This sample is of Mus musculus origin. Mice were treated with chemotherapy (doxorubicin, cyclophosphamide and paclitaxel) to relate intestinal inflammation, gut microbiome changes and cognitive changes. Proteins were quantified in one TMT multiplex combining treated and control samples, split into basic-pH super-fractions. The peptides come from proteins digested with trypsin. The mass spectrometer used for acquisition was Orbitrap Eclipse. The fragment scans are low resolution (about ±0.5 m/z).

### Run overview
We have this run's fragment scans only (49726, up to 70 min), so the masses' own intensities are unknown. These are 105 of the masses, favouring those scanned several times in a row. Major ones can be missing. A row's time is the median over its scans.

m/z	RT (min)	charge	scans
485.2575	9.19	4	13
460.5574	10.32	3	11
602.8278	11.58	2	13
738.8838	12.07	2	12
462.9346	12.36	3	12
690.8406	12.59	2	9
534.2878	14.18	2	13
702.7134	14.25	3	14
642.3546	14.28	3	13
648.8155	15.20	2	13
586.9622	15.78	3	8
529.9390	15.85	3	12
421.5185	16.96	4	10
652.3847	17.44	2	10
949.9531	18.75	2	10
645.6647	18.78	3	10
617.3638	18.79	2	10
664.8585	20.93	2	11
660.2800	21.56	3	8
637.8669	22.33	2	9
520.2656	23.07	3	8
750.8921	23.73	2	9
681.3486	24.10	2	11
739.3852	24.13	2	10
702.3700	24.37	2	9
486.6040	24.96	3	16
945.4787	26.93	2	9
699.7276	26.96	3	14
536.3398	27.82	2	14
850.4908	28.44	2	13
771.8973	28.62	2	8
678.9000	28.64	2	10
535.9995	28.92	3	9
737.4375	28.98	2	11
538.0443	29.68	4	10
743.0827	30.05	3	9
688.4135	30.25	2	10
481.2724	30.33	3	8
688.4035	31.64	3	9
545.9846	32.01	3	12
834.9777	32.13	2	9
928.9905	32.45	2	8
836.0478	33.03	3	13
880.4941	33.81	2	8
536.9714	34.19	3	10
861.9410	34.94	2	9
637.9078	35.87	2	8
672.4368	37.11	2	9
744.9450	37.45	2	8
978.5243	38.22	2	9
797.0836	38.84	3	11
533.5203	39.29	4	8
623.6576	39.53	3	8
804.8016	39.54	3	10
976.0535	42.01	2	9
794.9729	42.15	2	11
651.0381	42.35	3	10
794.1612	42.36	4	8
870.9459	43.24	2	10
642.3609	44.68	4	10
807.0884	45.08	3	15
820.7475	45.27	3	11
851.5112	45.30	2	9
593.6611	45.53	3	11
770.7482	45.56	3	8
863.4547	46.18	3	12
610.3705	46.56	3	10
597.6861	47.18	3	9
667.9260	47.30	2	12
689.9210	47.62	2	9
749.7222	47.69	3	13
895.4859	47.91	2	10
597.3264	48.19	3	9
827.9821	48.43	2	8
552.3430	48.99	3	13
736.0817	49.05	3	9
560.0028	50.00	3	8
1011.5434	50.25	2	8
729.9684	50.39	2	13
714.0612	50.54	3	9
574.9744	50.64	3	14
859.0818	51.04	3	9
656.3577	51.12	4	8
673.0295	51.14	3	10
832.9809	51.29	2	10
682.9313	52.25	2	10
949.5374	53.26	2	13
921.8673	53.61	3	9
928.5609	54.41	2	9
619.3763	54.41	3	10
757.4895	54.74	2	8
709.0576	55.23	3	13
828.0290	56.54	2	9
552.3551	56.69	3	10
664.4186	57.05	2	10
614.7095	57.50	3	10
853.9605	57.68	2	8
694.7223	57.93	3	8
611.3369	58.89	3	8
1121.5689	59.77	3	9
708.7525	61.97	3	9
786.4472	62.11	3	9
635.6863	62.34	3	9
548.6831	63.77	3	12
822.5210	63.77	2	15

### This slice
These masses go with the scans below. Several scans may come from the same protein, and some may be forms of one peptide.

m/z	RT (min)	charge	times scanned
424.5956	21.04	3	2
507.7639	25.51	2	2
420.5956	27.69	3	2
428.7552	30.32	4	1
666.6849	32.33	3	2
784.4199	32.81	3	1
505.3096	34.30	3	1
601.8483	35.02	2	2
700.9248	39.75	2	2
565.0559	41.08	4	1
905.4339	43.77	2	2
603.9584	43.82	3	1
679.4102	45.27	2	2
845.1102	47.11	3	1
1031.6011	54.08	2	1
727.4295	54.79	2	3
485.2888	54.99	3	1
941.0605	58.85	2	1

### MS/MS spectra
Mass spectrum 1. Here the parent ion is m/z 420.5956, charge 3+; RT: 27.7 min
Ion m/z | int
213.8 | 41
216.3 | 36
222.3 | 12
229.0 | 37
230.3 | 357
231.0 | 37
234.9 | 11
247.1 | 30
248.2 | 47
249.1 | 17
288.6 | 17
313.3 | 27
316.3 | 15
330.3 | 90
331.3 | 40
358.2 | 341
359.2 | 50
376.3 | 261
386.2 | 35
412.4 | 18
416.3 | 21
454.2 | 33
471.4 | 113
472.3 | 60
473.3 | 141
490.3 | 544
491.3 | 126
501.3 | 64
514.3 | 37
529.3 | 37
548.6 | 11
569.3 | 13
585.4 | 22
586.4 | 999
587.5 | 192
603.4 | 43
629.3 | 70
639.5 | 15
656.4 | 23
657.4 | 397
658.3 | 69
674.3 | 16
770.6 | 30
Putative IDs:
- (tmt)-QLDALNK(tmt), probability 99%
What each peak is: 376.3 is y1, 490.3 is y2, 603.4 is y3, 358.2 is b1, 471.4 is b2, 586.4 is b3, 657.4 is b4, 770.6 is b5, 473.3 is y2-NH3, 585.4 is y3-H2O, 330.3 is a1, 359.2 is b1 13C, 491.3 is y2 13C, 587.5 is b3 13C, 658.3 is b4 13C

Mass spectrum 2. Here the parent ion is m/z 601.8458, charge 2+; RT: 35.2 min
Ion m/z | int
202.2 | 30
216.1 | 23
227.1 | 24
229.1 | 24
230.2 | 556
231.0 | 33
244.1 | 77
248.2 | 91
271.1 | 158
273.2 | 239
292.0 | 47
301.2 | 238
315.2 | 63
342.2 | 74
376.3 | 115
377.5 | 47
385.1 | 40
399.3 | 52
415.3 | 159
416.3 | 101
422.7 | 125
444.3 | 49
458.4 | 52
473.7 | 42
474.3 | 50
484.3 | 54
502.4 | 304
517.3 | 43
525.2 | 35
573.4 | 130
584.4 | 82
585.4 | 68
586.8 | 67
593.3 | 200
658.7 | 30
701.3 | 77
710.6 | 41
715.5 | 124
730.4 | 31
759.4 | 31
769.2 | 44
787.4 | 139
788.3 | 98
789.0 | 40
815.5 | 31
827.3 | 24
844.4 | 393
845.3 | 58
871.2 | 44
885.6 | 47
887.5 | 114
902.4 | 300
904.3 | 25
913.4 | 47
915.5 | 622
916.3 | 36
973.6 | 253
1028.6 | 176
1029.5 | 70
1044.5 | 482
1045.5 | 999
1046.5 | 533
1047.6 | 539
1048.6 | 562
Putative IDs:
- (tmt)-ANSVWGALR, probability 99%
What each peak is: 701.3 is y6, 902.4 is y8, 301.2 is b1, 415.3 is b2, 502.4 is b3, 787.4 is b5, 844.4 is b6, 915.5 is b7, 1028.6 is b8, 271.1 is y2-NH3, 342.2 is y3-NH3, 399.3 is y4-NH3, 484.3 is b3-H2O, 827.3 is b6-NH3, 273.2 is a1, 474.3 is a3, 573.4 is a4, 887.5 is a7, 584.4 is b4-NH3 or y5-H2O, 845.3 is b6 13C, 916.3 is b7 13C, 1029.5 is b8 13C

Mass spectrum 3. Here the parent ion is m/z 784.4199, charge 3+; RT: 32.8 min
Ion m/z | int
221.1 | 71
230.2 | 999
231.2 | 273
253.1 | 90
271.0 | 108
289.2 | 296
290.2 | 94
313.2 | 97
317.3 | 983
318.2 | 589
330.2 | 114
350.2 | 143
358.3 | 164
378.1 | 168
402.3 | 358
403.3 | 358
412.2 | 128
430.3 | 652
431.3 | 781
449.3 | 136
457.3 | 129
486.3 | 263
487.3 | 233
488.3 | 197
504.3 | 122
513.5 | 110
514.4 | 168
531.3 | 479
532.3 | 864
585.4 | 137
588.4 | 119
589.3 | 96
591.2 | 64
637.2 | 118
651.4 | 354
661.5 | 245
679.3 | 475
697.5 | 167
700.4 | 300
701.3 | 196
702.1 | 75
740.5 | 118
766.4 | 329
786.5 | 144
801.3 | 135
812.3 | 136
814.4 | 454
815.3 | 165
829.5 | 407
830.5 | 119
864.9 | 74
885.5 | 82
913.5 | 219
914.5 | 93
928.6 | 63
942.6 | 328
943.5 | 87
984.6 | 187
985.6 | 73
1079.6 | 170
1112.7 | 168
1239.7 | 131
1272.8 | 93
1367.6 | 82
Putative IDs:
- (tmt)-QQVDNVAQC(cam)HIQLAQTLR, probability 99%
What each peak is: 588.4 is y5, 829.5 is y7, 942.6 is y8, 1079.6 is y9, 1239.7 is y10, 1367.6 is y11, 513.5 is y13³⁺, 358.3 is b1, 486.3 is b2, 585.4 is b3, 700.4 is b4, 814.4 is b5, 913.5 is b6, 984.6 is b7, 1112.7 is b8, 637.2 is b9²⁺, 531.3 is y9-H2O²⁺, 330.2 is a1, 885.5 is a6, 815.3 is b5 13C, 830.5 is y7 13C, 914.5 is b6 13C, 943.5 is y8 13C, 985.6 is b7 13C

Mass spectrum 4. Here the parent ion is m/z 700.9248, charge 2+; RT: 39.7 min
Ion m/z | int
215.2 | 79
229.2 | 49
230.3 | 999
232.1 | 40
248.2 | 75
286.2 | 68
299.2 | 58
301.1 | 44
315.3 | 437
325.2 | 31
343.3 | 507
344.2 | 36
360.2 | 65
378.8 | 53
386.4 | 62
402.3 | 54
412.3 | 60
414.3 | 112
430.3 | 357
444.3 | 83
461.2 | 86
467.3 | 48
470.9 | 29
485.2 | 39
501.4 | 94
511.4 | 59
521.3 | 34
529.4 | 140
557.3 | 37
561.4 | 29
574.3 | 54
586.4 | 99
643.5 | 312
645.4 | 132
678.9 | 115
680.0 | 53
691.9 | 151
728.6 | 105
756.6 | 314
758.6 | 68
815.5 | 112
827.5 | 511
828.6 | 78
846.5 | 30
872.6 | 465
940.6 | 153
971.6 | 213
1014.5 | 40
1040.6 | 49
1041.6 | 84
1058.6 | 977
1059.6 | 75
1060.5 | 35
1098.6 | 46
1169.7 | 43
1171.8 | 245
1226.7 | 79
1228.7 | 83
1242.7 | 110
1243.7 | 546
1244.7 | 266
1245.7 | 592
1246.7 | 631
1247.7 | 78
Putative IDs:
- (tmt)-ISVGGIAITGAGR, probability 99%
What each peak is: 232.1 is y2, 360.2 is y4, 461.2 is y5, 574.3 is y6, 645.4 is y7, 815.5 is y9, 872.6 is y10, 971.6 is y11, 1058.6 is y12, 343.3 is b1, 430.3 is b2, 529.4 is b3, 586.4 is b4, 643.5 is b5, 756.6 is b6, 827.5 is b7, 940.6 is b8, 1041.6 is b9, 1098.6 is b10, 1169.7 is b11, 1226.7 is b12, 215.2 is y2-NH3, 286.2 is y3-NH3, 444.3 is y5-NH3, 557.3 is y6-NH3, 1040.6 is y12-H2O, 412.3 is b2-H2O, 511.4 is b3-H2O, 315.3 is a1, 402.3 is a2, 501.4 is a3, 691.9 is precursor-H2O²⁺, 828.6 is b7 13C, 1059.6 is y12 13C

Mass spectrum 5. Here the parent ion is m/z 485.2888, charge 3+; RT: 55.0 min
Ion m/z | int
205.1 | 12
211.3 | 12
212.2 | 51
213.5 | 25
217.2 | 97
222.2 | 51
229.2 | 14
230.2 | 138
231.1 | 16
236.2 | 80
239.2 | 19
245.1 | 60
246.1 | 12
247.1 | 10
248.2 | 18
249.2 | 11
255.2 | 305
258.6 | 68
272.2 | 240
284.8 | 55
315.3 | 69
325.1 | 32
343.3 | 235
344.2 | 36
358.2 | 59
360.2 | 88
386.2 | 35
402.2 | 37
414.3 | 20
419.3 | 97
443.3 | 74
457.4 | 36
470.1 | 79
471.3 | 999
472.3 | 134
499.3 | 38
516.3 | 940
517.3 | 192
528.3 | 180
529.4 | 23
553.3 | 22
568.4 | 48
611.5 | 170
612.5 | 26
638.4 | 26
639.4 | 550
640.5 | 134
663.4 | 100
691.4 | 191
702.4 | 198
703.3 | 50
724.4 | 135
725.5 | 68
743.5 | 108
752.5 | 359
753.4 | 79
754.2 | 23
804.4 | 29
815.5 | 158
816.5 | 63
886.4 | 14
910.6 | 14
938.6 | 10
Putative IDs:
- (tmt)-LQPALWPFPR, probability 99%
What each peak is: 272.2 is y2, 419.3 is y3, 516.3 is y4, 258.6 is y4²⁺, 702.4 is y5, 815.5 is y6, 343.3 is b1, 471.3 is b2, 236.2 is b2²⁺, 568.4 is b3, 639.4 is b4, 752.5 is b5, 938.6 is b6, 255.2 is y2-NH3, 402.2 is y3-NH3, 499.3 is y4-NH3, 315.3 is a1, 443.3 is a2, 611.5 is a4, 472.3 is b2 13C, 517.3 is y4 13C, 703.3 is y5 13C, 753.4 is b5 13C, 816.5 is y6 13C

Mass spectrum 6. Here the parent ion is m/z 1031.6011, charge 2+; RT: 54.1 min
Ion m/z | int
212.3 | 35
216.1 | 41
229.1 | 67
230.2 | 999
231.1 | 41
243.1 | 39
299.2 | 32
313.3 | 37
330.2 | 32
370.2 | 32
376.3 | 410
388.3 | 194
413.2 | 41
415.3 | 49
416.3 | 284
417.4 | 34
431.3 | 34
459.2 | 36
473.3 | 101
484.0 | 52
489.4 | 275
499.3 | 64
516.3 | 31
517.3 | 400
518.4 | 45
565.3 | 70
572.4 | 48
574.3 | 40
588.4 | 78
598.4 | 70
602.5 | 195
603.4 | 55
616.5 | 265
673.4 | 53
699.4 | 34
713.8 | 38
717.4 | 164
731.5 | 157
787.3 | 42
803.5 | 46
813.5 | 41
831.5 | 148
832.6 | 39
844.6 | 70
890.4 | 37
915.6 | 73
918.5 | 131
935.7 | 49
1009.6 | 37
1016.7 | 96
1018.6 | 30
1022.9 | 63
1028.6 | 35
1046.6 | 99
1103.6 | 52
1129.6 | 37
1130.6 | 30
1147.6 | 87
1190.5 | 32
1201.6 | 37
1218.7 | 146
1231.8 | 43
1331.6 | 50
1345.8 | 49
Putative IDs:
- (tmt)-WTVTNSQTAIELLK(tmt), probability 99%
What each peak is: 376.3 is y1, 602.5 is y3, 731.5 is y4, 844.6 is y5, 915.6 is y6, 1016.7 is y7, 1231.8 is y9, 1345.8 is y10, 416.3 is b1, 517.3 is b2, 717.4 is b4, 831.5 is b5, 918.5 is b6, 1046.6 is b7, 1147.6 is b8, 1218.7 is b9, 499.3 is b2-H2O, 598.4 is b3-H2O, 699.4 is b4-H2O, 813.5 is b5-H2O, 1028.6 is b7-H2O, 1129.6 is b8-H2O, 1201.6 is b9-NH3, 388.3 is a1, 588.4 is a3, 803.5 is a5, 1018.6 is a7, 489.4 is y2 or a2, 616.5 is b3 or y9²⁺, 417.4 is b1 13C, 518.4 is b2 13C, 603.4 is y3 13C, 832.6 is b5 13C

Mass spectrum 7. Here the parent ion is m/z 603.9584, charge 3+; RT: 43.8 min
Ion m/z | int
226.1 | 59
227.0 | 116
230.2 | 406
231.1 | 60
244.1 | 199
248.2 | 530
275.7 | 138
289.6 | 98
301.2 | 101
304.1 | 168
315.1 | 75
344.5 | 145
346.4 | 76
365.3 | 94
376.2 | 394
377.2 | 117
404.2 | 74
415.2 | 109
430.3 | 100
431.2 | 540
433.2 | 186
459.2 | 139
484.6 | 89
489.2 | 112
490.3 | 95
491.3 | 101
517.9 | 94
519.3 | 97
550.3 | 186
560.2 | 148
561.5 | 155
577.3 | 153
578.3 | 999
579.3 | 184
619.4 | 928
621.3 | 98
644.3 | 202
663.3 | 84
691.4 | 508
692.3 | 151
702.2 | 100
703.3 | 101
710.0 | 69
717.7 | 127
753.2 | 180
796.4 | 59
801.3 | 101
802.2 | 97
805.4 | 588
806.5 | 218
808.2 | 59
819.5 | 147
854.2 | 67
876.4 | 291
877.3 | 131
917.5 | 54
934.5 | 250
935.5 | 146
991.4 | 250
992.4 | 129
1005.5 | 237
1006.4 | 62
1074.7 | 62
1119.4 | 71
Putative IDs:
- (tmt)-NSFLQDAWGEEER, probability 99%
What each peak is: 304.1 is y2, 433.2 is y3, 619.4 is y5, 805.4 is y6, 876.4 is y7, 991.4 is y8, 1119.4 is y9, 431.2 is b2, 578.3 is b3, 691.4 is b4, 346.4 is b4²⁺, 819.5 is b5, 934.5 is b6, 1005.5 is b7, 917.5 is b6-NH3, 550.3 is a3, 560.2 is y9²⁺ or b3-H2O, 579.3 is b3 13C, 692.3 is b4 13C, 806.5 is y6 13C, 877.3 is y7 13C, 935.5 is b6 13C, 992.4 is y8 13C, 1006.4 is b7 13C

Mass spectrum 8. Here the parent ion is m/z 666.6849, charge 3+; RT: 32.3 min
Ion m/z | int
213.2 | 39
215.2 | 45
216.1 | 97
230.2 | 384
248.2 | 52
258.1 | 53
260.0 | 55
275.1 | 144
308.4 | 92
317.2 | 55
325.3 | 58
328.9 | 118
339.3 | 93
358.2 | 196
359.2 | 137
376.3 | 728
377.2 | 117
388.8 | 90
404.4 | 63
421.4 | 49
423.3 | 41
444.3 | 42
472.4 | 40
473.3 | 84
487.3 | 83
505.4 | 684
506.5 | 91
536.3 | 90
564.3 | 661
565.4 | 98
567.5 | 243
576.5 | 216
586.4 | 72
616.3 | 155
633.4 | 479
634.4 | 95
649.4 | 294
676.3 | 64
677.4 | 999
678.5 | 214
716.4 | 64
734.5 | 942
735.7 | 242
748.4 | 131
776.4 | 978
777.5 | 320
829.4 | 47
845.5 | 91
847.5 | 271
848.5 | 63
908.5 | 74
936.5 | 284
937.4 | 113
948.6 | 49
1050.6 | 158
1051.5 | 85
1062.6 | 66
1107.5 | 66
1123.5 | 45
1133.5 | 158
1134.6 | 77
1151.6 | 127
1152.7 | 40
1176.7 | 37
Putative IDs:
- (tmt)-SSC(cam)IVC(cam)NTLTQEK(tmt), probability 99%
What each peak is: 376.3 is y1, 505.4 is y2, 633.4 is y3, 734.5 is y4, 847.5 is y5, 948.6 is y6, 1062.6 is y7, 317.2 is b1, 404.4 is b2, 564.3 is b3, 677.4 is b4, 339.3 is b4²⁺, 776.4 is b5, 388.8 is b5²⁺, 936.5 is b6, 1050.6 is b7, 1151.6 is b8, 576.5 is b8²⁺, 487.3 is y2-H2O, 616.3 is y3-NH3, 716.4 is y4-H2O, 829.4 is y5-H2O, 1133.5 is b8-H2O, 567.5 is b8-H2O²⁺, 536.3 is a3, 649.4 is a4, 748.4 is a5, 377.2 is y1 13C, 506.5 is y2 13C, 565.4 is b3 13C, 634.4 is y3 13C, 678.5 is b4 13C, 777.5 is b5 13C, 848.5 is y5 13C, 937.4 is b6 13C, 1051.5 is b7 13C, 1134.6 is b8-H2O 13C, 1152.7 is b8 13C

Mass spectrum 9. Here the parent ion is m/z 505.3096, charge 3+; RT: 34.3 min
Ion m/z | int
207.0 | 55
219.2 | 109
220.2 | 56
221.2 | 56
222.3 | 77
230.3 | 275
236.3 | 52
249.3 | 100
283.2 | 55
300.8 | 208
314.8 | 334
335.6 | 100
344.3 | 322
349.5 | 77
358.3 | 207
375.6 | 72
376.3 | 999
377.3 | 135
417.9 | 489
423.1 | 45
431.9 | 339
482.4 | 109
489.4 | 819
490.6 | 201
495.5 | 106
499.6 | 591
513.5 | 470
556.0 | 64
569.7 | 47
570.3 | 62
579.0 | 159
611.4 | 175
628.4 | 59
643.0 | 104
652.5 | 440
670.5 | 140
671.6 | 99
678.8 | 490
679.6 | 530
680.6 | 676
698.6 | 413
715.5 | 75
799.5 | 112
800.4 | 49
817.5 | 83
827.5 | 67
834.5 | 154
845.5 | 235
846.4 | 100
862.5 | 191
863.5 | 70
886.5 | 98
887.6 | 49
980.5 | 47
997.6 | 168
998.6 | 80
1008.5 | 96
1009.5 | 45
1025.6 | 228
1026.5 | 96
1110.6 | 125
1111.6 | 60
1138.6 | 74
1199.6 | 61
Putative IDs:
- (tmt)-RLESFYIK(tmt), probability 99%
What each peak is: 376.3 is y1, 489.4 is y2, 652.5 is y3, 799.5 is y4, 886.5 is y5, 628.4 is b3, 314.8 is b3²⁺, 715.5 is b4, 862.5 is b5, 431.9 is b5²⁺, 1025.6 is b6, 513.5 is b6²⁺, 1138.6 is b7, 997.6 is y6-H2O, 556.0 is y7-H2O²⁺, 482.4 is b2-NH3, 611.4 is b3-NH3, 845.5 is b5-NH3, 377.3 is y1 13C, 490.6 is y2 13C, 800.4 is y4 13C, 846.4 is b5-NH3 13C, 863.5 is b5 13C, 887.6 is y5 13C, 998.6 is y6-H2O 13C, 1026.5 is b6 13C

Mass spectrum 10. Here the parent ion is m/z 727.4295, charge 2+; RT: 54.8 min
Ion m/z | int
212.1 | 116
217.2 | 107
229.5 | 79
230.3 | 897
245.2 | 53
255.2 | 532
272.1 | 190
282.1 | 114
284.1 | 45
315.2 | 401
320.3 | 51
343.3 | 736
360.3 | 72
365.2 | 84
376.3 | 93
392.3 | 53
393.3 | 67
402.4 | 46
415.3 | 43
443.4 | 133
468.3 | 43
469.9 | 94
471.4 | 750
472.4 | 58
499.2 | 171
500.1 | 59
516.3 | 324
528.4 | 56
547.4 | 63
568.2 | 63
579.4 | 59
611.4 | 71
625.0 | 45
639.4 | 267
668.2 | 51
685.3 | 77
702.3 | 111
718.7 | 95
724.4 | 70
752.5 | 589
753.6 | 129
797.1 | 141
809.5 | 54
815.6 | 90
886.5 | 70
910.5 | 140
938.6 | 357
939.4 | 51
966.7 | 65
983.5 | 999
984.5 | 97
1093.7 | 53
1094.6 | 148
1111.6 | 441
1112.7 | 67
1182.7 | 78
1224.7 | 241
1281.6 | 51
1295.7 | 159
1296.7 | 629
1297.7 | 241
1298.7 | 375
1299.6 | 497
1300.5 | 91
Same neutral mass as scan 5, in a different charge state and at about the same time. The peaks in common include that scan's b2, b4, b5, b6, y2, y4, y5 and y6.
Putative IDs:
- (tmt)-LQPALWPFPR, probability 99%
What each peak is: 272.1 is y2, 516.3 is y4, 702.3 is y5, 815.6 is y6, 886.5 is y7, 983.5 is y8, 1111.6 is y9, 343.3 is b1, 471.4 is b2, 639.4 is b4, 752.5 is b5, 938.6 is b6, 1182.7 is b8, 255.2 is y2-NH3, 402.4 is y3-NH3, 499.2 is y4-NH3, 685.3 is y5-NH3, 1093.7 is y9-H2O, 1094.6 is y9-NH3, 315.2 is a1, 443.4 is a2, 611.4 is a4, 724.4 is a5, 718.7 is precursor-H2O²⁺, 472.4 is b2 13C, 500.1 is y4-NH3 13C, 753.6 is b5 13C, 939.4 is b6 13C, 984.5 is y8 13C, 1112.7 is y9 13C

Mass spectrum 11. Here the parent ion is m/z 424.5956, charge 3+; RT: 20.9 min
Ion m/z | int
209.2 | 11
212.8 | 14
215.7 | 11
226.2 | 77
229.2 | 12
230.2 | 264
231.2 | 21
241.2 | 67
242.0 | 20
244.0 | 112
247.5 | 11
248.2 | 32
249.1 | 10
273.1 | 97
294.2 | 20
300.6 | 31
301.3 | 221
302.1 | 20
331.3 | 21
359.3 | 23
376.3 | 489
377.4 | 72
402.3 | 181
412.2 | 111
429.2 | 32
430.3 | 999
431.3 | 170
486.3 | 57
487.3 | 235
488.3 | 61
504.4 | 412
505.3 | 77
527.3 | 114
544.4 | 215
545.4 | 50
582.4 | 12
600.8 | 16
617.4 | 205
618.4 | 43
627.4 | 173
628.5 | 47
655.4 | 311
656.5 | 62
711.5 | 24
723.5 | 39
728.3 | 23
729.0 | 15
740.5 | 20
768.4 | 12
Putative IDs:
- (tmt)-AEPQLQK(tmt), probability 99%
What each peak is: 376.3 is y1, 504.4 is y2, 617.4 is y3, 301.3 is b1, 430.3 is b2, 527.3 is b3, 655.4 is b4, 359.3 is y1-NH3, 487.3 is y2-NH3, 412.2 is b2-H2O, 402.3 is a2, 627.4 is a4, 377.4 is y1 13C, 431.3 is b2 13C, 488.3 is y2-NH3 13C, 505.3 is y2 13C, 618.4 is y3 13C, 656.5 is b4 13C

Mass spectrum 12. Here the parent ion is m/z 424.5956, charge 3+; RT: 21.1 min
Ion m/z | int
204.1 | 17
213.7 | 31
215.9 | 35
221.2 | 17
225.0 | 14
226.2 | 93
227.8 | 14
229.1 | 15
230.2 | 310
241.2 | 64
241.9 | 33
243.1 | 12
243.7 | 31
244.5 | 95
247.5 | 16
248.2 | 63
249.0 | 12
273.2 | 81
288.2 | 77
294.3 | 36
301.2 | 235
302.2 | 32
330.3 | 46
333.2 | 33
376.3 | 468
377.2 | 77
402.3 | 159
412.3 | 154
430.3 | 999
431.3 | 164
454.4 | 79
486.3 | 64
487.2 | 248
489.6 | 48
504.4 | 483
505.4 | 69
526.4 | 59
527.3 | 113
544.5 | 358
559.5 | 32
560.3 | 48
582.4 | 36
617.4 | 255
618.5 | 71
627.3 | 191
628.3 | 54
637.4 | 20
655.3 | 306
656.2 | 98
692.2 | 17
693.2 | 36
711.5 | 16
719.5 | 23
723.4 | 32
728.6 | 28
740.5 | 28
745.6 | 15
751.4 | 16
The same precursor as scan 11 and at about the same time. Recurring here: scan 11's b1, b2, b3, b4, y1, y2 and y3.
Putative IDs:
- (tmt)-AEPQLQK(tmt), probability 99%
What each peak is: 376.3 is y1, 504.4 is y2, 617.4 is y3, 745.6 is y4, 301.2 is b1, 430.3 is b2, 527.3 is b3, 655.3 is b4, 412.3 is b2-H2O, 637.4 is b4-H2O, 273.2 is a1, 402.3 is a2, 377.2 is y1 13C, 431.3 is b2 13C, 505.4 is y2 13C, 618.5 is y3 13C, 656.2 is b4 13C

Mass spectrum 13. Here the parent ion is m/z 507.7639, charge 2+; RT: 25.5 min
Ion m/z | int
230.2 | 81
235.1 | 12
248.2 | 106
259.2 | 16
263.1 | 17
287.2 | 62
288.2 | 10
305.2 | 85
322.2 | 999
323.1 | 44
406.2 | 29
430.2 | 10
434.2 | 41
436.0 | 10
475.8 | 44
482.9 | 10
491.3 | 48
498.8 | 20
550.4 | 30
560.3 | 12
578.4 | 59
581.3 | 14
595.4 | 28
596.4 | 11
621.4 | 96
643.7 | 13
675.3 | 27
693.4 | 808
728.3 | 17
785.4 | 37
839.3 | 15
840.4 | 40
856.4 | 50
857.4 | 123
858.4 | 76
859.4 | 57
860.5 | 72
Putative IDs:
- (tmt)-GFGSDFR, probability 99%
What each peak is: 322.2 is y2, 287.2 is b1, 434.2 is b2, 491.3 is b3, 578.4 is b4, 693.4 is b5, 840.4 is b6, 305.2 is y2-NH3, 675.3 is b5-H2O, 406.2 is a2, 550.4 is a4

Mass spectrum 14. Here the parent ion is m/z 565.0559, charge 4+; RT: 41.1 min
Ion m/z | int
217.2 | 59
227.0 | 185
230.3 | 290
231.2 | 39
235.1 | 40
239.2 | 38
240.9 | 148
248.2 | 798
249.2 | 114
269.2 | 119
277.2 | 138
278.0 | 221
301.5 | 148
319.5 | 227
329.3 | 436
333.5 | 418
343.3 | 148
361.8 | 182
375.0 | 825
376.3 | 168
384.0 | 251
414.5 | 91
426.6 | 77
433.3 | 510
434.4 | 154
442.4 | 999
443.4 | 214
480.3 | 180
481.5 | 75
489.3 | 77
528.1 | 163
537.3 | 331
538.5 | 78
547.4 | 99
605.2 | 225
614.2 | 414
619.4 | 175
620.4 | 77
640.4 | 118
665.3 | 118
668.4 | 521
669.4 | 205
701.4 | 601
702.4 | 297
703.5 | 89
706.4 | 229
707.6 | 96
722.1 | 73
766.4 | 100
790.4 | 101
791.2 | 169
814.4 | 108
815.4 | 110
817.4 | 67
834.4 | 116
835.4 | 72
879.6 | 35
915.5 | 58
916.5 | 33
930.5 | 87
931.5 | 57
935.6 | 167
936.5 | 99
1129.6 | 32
Putative IDs:
- (tmt)-VIPEFDTPGHTQSWGK(tmt), probability 99%
What each peak is: 376.3 is y1, 433.3 is y2, 217.2 is y2²⁺, 619.4 is y3, 706.4 is y4, 834.4 is y5, 935.6 is y6, 537.3 is y7²⁺, 1129.6 is y8, 614.2 is y9²⁺, 722.1 is y11²⁺, 329.3 is b1, 442.4 is b2, 668.4 is b4, 815.4 is b5, 930.5 is b6, 434.4 is y2 13C, 443.4 is b2 13C, 620.4 is y3 13C, 669.4 is b4 13C, 707.6 is y4 13C, 835.4 is y5 13C, 931.5 is b6 13C, 936.5 is y6 13C

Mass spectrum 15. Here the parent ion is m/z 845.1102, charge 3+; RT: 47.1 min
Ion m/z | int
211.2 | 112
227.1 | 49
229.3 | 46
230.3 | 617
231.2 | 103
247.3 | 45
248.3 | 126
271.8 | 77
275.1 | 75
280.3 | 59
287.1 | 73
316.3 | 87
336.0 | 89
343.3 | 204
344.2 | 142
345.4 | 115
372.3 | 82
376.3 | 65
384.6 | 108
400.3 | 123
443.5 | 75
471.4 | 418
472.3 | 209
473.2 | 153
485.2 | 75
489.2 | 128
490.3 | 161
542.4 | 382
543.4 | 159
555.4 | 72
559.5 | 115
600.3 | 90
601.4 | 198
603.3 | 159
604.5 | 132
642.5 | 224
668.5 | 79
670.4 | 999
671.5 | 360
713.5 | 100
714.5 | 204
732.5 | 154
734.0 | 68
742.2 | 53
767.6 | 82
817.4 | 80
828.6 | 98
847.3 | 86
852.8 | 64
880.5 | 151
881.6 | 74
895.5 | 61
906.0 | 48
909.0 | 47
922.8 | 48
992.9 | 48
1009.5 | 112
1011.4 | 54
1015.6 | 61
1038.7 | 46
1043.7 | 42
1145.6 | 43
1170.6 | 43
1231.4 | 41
Putative IDs:
- (tmt)-GIAAQPLYTGYC(cam)NYENK(tmt)I, probability 99%
What each peak is: 489.2 is y2, 603.3 is y3, 732.5 is y4, 895.5 is y5, 1009.5 is y6, 287.1 is b1, 400.3 is b2, 542.4 is b4, 670.4 is b5, 880.5 is b7, 1043.7 is b8, 601.4 is b10²⁺, 714.5 is y4-H2O, 372.3 is a2, 443.5 is a3, 1015.6 is a8, 471.4 is b3 or y2-H2O, 543.4 is b4 13C, 671.5 is b5 13C, 881.6 is b7 13C

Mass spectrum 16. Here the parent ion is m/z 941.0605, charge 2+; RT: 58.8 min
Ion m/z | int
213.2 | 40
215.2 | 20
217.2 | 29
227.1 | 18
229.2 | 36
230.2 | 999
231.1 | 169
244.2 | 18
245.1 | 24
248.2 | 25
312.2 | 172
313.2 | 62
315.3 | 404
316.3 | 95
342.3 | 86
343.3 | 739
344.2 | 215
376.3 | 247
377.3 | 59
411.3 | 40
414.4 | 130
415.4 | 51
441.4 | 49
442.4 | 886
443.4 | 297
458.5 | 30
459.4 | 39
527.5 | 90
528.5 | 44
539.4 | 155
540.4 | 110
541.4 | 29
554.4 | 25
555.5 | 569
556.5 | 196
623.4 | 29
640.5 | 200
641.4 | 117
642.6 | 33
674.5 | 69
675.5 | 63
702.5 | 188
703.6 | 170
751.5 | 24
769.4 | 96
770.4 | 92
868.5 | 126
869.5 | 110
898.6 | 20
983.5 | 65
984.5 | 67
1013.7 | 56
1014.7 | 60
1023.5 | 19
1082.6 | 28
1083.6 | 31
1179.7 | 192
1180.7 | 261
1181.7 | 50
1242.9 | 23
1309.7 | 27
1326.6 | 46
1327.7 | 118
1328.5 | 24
Putative IDs:
- (tmt)-IVIFPVDVETYK(tmt), probability 99%
What each peak is: 376.3 is y1, 539.4 is y2, 640.5 is y3, 769.4 is y4, 868.5 is y5, 983.5 is y6, 1082.6 is y7, 1179.7 is y8, 1326.6 is y9, 343.3 is b1, 442.4 is b2, 555.5 is b3, 702.5 is b4, 898.6 is b6, 1013.7 is b7, 623.4 is y3-NH3, 751.5 is y4-H2O, 1309.7 is y9-NH3, 315.3 is a1, 414.4 is a2, 527.5 is a3, 674.5 is a4, 377.3 is y1 13C, 443.4 is b2 13C, 556.5 is b3 13C

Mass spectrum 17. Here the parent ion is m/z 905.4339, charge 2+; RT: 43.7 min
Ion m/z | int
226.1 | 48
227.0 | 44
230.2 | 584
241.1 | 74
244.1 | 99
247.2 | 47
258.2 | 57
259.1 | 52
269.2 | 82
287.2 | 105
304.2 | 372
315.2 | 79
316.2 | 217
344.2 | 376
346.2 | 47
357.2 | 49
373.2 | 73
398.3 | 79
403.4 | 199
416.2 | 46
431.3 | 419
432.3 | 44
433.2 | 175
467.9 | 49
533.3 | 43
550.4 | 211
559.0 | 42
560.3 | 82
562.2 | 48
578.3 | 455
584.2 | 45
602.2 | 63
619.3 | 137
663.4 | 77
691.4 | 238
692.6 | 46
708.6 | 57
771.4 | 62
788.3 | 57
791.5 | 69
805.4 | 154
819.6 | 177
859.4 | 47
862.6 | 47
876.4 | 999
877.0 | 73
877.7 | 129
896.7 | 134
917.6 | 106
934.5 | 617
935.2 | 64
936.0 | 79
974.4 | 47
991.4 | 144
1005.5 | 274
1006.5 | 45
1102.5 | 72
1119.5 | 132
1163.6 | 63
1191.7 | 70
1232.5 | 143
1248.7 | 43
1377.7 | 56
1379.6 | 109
The same neutral mass as scan 7, in a different charge state and at about the same time. Recurring here: scan 7's b7, y2, y3, y5, y6, y7, y8 and y9.
Putative IDs:
- (tmt)-NSFLQDAWGEEER, probability 99%
What each peak is: 304.2 is y2, 433.2 is y3, 562.2 is y4, 619.3 is y5, 805.4 is y6, 876.4 is y7, 991.4 is y8, 1119.5 is y9, 1232.5 is y10, 1379.6 is y11, 344.2 is b1, 431.3 is b2, 578.3 is b3, 691.4 is b4, 819.6 is b5, 934.5 is b6, 1005.5 is b7, 1191.7 is b8, 1248.7 is b9, 1377.7 is b10, 287.2 is y2-NH3, 416.2 is y3-NH3, 602.2 is y5-NH3, 788.3 is y6-NH3, 859.4 is y7-NH3, 974.4 is y8-NH3, 1102.5 is y9-NH3, 560.3 is b3-H2O, 917.6 is b6-NH3, 316.2 is a1, 550.4 is a3, 663.4 is a4, 791.5 is a5, 1163.6 is a8, 403.4 is a2 or y6²⁺, 896.7 is precursor-H2O²⁺, 432.3 is b2 13C, 1006.5 is b7 13C

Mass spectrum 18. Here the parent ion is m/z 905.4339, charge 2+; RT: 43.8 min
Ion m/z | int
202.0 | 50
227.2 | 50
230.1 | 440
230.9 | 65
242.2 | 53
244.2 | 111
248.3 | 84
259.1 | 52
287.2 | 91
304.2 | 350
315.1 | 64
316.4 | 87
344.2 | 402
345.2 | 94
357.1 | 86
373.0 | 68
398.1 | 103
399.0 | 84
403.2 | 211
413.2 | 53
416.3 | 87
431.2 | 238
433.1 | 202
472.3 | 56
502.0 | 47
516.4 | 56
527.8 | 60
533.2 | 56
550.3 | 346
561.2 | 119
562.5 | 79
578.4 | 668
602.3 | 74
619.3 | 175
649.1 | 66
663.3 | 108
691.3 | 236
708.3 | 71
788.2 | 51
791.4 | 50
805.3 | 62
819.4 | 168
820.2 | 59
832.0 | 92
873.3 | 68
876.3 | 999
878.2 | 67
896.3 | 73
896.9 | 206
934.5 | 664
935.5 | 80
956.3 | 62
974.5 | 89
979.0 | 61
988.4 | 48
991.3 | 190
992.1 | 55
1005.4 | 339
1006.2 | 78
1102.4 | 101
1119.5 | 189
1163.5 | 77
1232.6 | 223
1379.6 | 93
Same precursor as scan 17 and at about the same time. Shared peaks include scan 17's y3, y5, y6, y7, y8, y9, y10 and y11.
Putative IDs:
- (tmt)-NSFLQDAWGEEER, probability 99%
What each peak is: 304.2 is y2, 433.1 is y3, 619.3 is y5, 805.3 is y6, 876.3 is y7, 991.3 is y8, 1119.5 is y9, 1232.6 is y10, 1379.6 is y11, 344.2 is b1, 431.2 is b2, 578.4 is b3, 691.3 is b4, 819.4 is b5, 934.5 is b6, 1005.4 is b7, 287.2 is y2-NH3, 602.3 is y5-NH3, 788.2 is y6-NH3, 1102.4 is y9-NH3, 413.2 is b2-H2O, 561.2 is b3-NH3, 988.4 is b7-NH3, 403.2 is a2, 550.3 is a3, 663.3 is a4, 791.4 is a5, 1163.5 is a8, 896.3 is precursor-H2O²⁺, 820.2 is b5 13C, 935.5 is b6 13C, 992.1 is y8 13C, 1006.2 is b7 13C

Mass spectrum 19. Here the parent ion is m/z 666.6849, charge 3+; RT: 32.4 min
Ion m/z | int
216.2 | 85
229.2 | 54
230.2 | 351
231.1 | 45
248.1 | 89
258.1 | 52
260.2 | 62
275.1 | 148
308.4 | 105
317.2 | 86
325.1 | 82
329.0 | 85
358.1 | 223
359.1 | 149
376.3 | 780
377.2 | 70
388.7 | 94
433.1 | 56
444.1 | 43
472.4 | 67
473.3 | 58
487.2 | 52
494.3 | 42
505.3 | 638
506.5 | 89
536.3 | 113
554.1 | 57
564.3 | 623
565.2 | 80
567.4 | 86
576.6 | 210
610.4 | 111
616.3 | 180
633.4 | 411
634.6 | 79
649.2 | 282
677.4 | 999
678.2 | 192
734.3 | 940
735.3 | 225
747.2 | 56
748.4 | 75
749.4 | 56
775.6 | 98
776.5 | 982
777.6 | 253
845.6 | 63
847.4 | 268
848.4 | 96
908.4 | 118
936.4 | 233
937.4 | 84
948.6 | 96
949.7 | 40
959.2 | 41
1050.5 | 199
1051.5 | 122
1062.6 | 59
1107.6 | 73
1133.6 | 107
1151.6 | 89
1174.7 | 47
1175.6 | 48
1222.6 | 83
Same precursor as scan 8 and at about the same time. Shared peaks include that scan's b8²⁺, y1, y2, y3, y4, y5, y6 and y7.
Putative IDs:
- (tmt)-SSC(cam)IVC(cam)NTLTQEK(tmt), probability 99%
What each peak is: 376.3 is y1, 505.3 is y2, 633.4 is y3, 734.3 is y4, 847.4 is y5, 948.6 is y6, 1062.6 is y7, 1222.6 is y8, 317.2 is b1, 564.3 is b3, 677.4 is b4, 776.5 is b5, 388.7 is b5²⁺, 936.4 is b6, 1050.5 is b7, 1151.6 is b8, 576.6 is b8²⁺, 616.3 is y3-NH3, 567.4 is b8-H2O²⁺, 536.3 is a3, 377.2 is y1 13C, 565.2 is b3 13C, 634.6 is y3 13C, 678.2 is b4 13C, 735.3 is y4 13C, 777.6 is b5 13C, 848.4 is y5 13C, 937.4 is b6 13C, 949.7 is y6 13C, 1051.5 is b7 13C

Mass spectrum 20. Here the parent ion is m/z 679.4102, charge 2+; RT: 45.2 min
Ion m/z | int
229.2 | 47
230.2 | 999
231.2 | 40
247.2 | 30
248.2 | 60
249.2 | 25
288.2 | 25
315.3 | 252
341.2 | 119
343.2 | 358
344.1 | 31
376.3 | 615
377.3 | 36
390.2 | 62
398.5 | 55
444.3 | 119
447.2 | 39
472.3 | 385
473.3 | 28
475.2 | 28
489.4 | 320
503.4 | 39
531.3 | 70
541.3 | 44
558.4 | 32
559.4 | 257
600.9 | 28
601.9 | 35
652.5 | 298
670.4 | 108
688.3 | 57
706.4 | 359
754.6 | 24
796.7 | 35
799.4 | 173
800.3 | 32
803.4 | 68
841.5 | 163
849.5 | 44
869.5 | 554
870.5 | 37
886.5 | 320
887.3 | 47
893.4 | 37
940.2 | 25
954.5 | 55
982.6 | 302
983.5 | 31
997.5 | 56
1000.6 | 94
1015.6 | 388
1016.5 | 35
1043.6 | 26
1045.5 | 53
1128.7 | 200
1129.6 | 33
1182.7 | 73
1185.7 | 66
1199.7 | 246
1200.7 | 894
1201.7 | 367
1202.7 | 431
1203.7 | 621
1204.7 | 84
Relative to scan 9, the neutral mass is about 156.10 Da lighter. Recurring here: that scan's y1, y2, y3, y4 and y5. Moved by the same mass: scan 9's b3 to 472.3 (b2 here), b4 to 559.4 (b3 here), b5 to 706.4 (b4 here), b6 to 869.5 (b5 here), b7 to 982.6 (b6 here).
Putative IDs:
- (tmt)-LESFYIK(tmt), probability 99%
What each peak is: 376.3 is y1, 489.4 is y2, 652.5 is y3, 799.4 is y4, 886.5 is y5, 1015.6 is y6, 343.2 is b1, 472.3 is b2, 559.4 is b3, 706.4 is b4, 869.5 is b5, 982.6 is b6, 997.5 is y6-H2O, 541.3 is b3-H2O, 688.3 is b4-H2O, 315.3 is a1, 444.3 is a2, 531.3 is a3, 841.5 is a5, 954.5 is a6, 670.4 is precursor-H2O²⁺, 377.3 is y1 13C, 473.3 is b2 13C, 800.3 is y4 13C, 870.5 is b5 13C, 983.5 is b6 13C, 1016.5 is y6 13C

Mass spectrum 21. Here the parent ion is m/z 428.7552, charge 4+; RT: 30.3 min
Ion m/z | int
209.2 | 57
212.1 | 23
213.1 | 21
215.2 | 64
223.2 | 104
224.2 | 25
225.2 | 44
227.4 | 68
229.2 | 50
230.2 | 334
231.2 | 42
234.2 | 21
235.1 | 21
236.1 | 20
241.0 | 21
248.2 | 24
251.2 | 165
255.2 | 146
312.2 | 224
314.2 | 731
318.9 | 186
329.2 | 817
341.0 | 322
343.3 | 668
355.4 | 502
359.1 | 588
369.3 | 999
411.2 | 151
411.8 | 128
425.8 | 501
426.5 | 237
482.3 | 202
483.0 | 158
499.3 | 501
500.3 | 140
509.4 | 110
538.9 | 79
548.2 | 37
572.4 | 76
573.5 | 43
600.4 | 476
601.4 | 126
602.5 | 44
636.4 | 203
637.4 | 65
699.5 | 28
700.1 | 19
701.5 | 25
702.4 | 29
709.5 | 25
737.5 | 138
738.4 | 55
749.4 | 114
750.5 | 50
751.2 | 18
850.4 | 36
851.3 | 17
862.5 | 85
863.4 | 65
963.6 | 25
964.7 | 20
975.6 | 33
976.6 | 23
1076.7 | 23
Putative IDs:
- (tmt)-LPC(cam)HLIIHAVGPR, probability 99%
What each peak is: 329.2 is y3, 499.3 is y5, 636.4 is y6, 318.9 is y6²⁺, 749.4 is y7, 862.5 is y8, 975.6 is y9, 343.3 is b1, 600.4 is b3, 737.5 is b4, 369.3 is b4²⁺, 850.4 is b5, 425.8 is b5²⁺, 963.6 is b6, 1076.7 is b7, 538.9 is b7²⁺, 255.2 is y2-NH3, 312.2 is y3-NH3, 411.2 is y4-NH3, 572.4 is a3, 482.3 is b6²⁺ or y5-NH3, 500.3 is y5 13C, 601.4 is b3 13C, 637.4 is y6 13C, 738.4 is b4 13C, 750.5 is y7 13C, 851.3 is b5 13C, 976.6 is y9 13C

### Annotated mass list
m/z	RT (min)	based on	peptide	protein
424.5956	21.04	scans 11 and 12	(tmt)-AEPQLQK(tmt)	Hexb
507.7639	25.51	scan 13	(tmt)-GFGSDFR	Hexb
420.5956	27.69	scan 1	(tmt)-QLDALNK(tmt)	Akr1a1 (or a close relative)
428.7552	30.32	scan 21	(tmt)-LPC(cam)HLIIHAVGPR	Parp9
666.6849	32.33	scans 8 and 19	(tmt)-SSC(cam)IVC(cam)NTLTQEK(tmt)	Lgals8
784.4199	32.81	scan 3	(tmt)-QQVDNVAQC(cam)HIQLAQTLR	Pstpip2
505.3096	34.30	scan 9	(tmt)-RLESFYIK(tmt)	Hexb
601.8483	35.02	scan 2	(tmt)-ANSVWGALR	Hexb
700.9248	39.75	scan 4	(tmt)-ISVGGIAITGAGR	Parp9
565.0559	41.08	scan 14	(tmt)-VIPEFDTPGHTQSWGK(tmt)	Hexb
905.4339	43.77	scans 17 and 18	(tmt)-NSFLQDAWGEEER	Lgals8
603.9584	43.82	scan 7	(tmt)-NSFLQDAWGEEER	Lgals8
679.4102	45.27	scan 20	(tmt)-LESFYIK(tmt)	Hexb
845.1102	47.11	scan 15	(tmt)-GIAAQPLYTGYC(cam)NYENK(tmt)I	Hexb
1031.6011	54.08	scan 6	(tmt)-WTVTNSQTAIELLK(tmt)	Parp9
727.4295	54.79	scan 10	(tmt)-LQPALWPFPR	Hexb
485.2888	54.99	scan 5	(tmt)-LQPALWPFPR	Hexb
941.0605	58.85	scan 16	(tmt)-IVIFPVDVETYK(tmt)	Parp9

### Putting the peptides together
- Scans 2, 5, 9, 10, 11, 12, 13, 14, 15 and 20: 8 peptides of Beta-hexosaminidase subunit beta (Hexb, P20060). These scans cover residues 31-40, 99-105, 141-149, 264-279, 354-368 and 519-536 of its 536 residues.
- Scans 4, 6, 16 and 21: 4 peptides of Protein mono-ADP-ribosyltransferase PARP9 (Parp9, Q8CAS9). These scans cover residues 177-216 and 471-482 of its 866 residues.
- Scans 7, 8, 17, 18 and 19: 2 peptides of Galectin-8 (Lgals8, Q9JL15). These scans cover residues 72-84 and 241-253 of its 316 residues.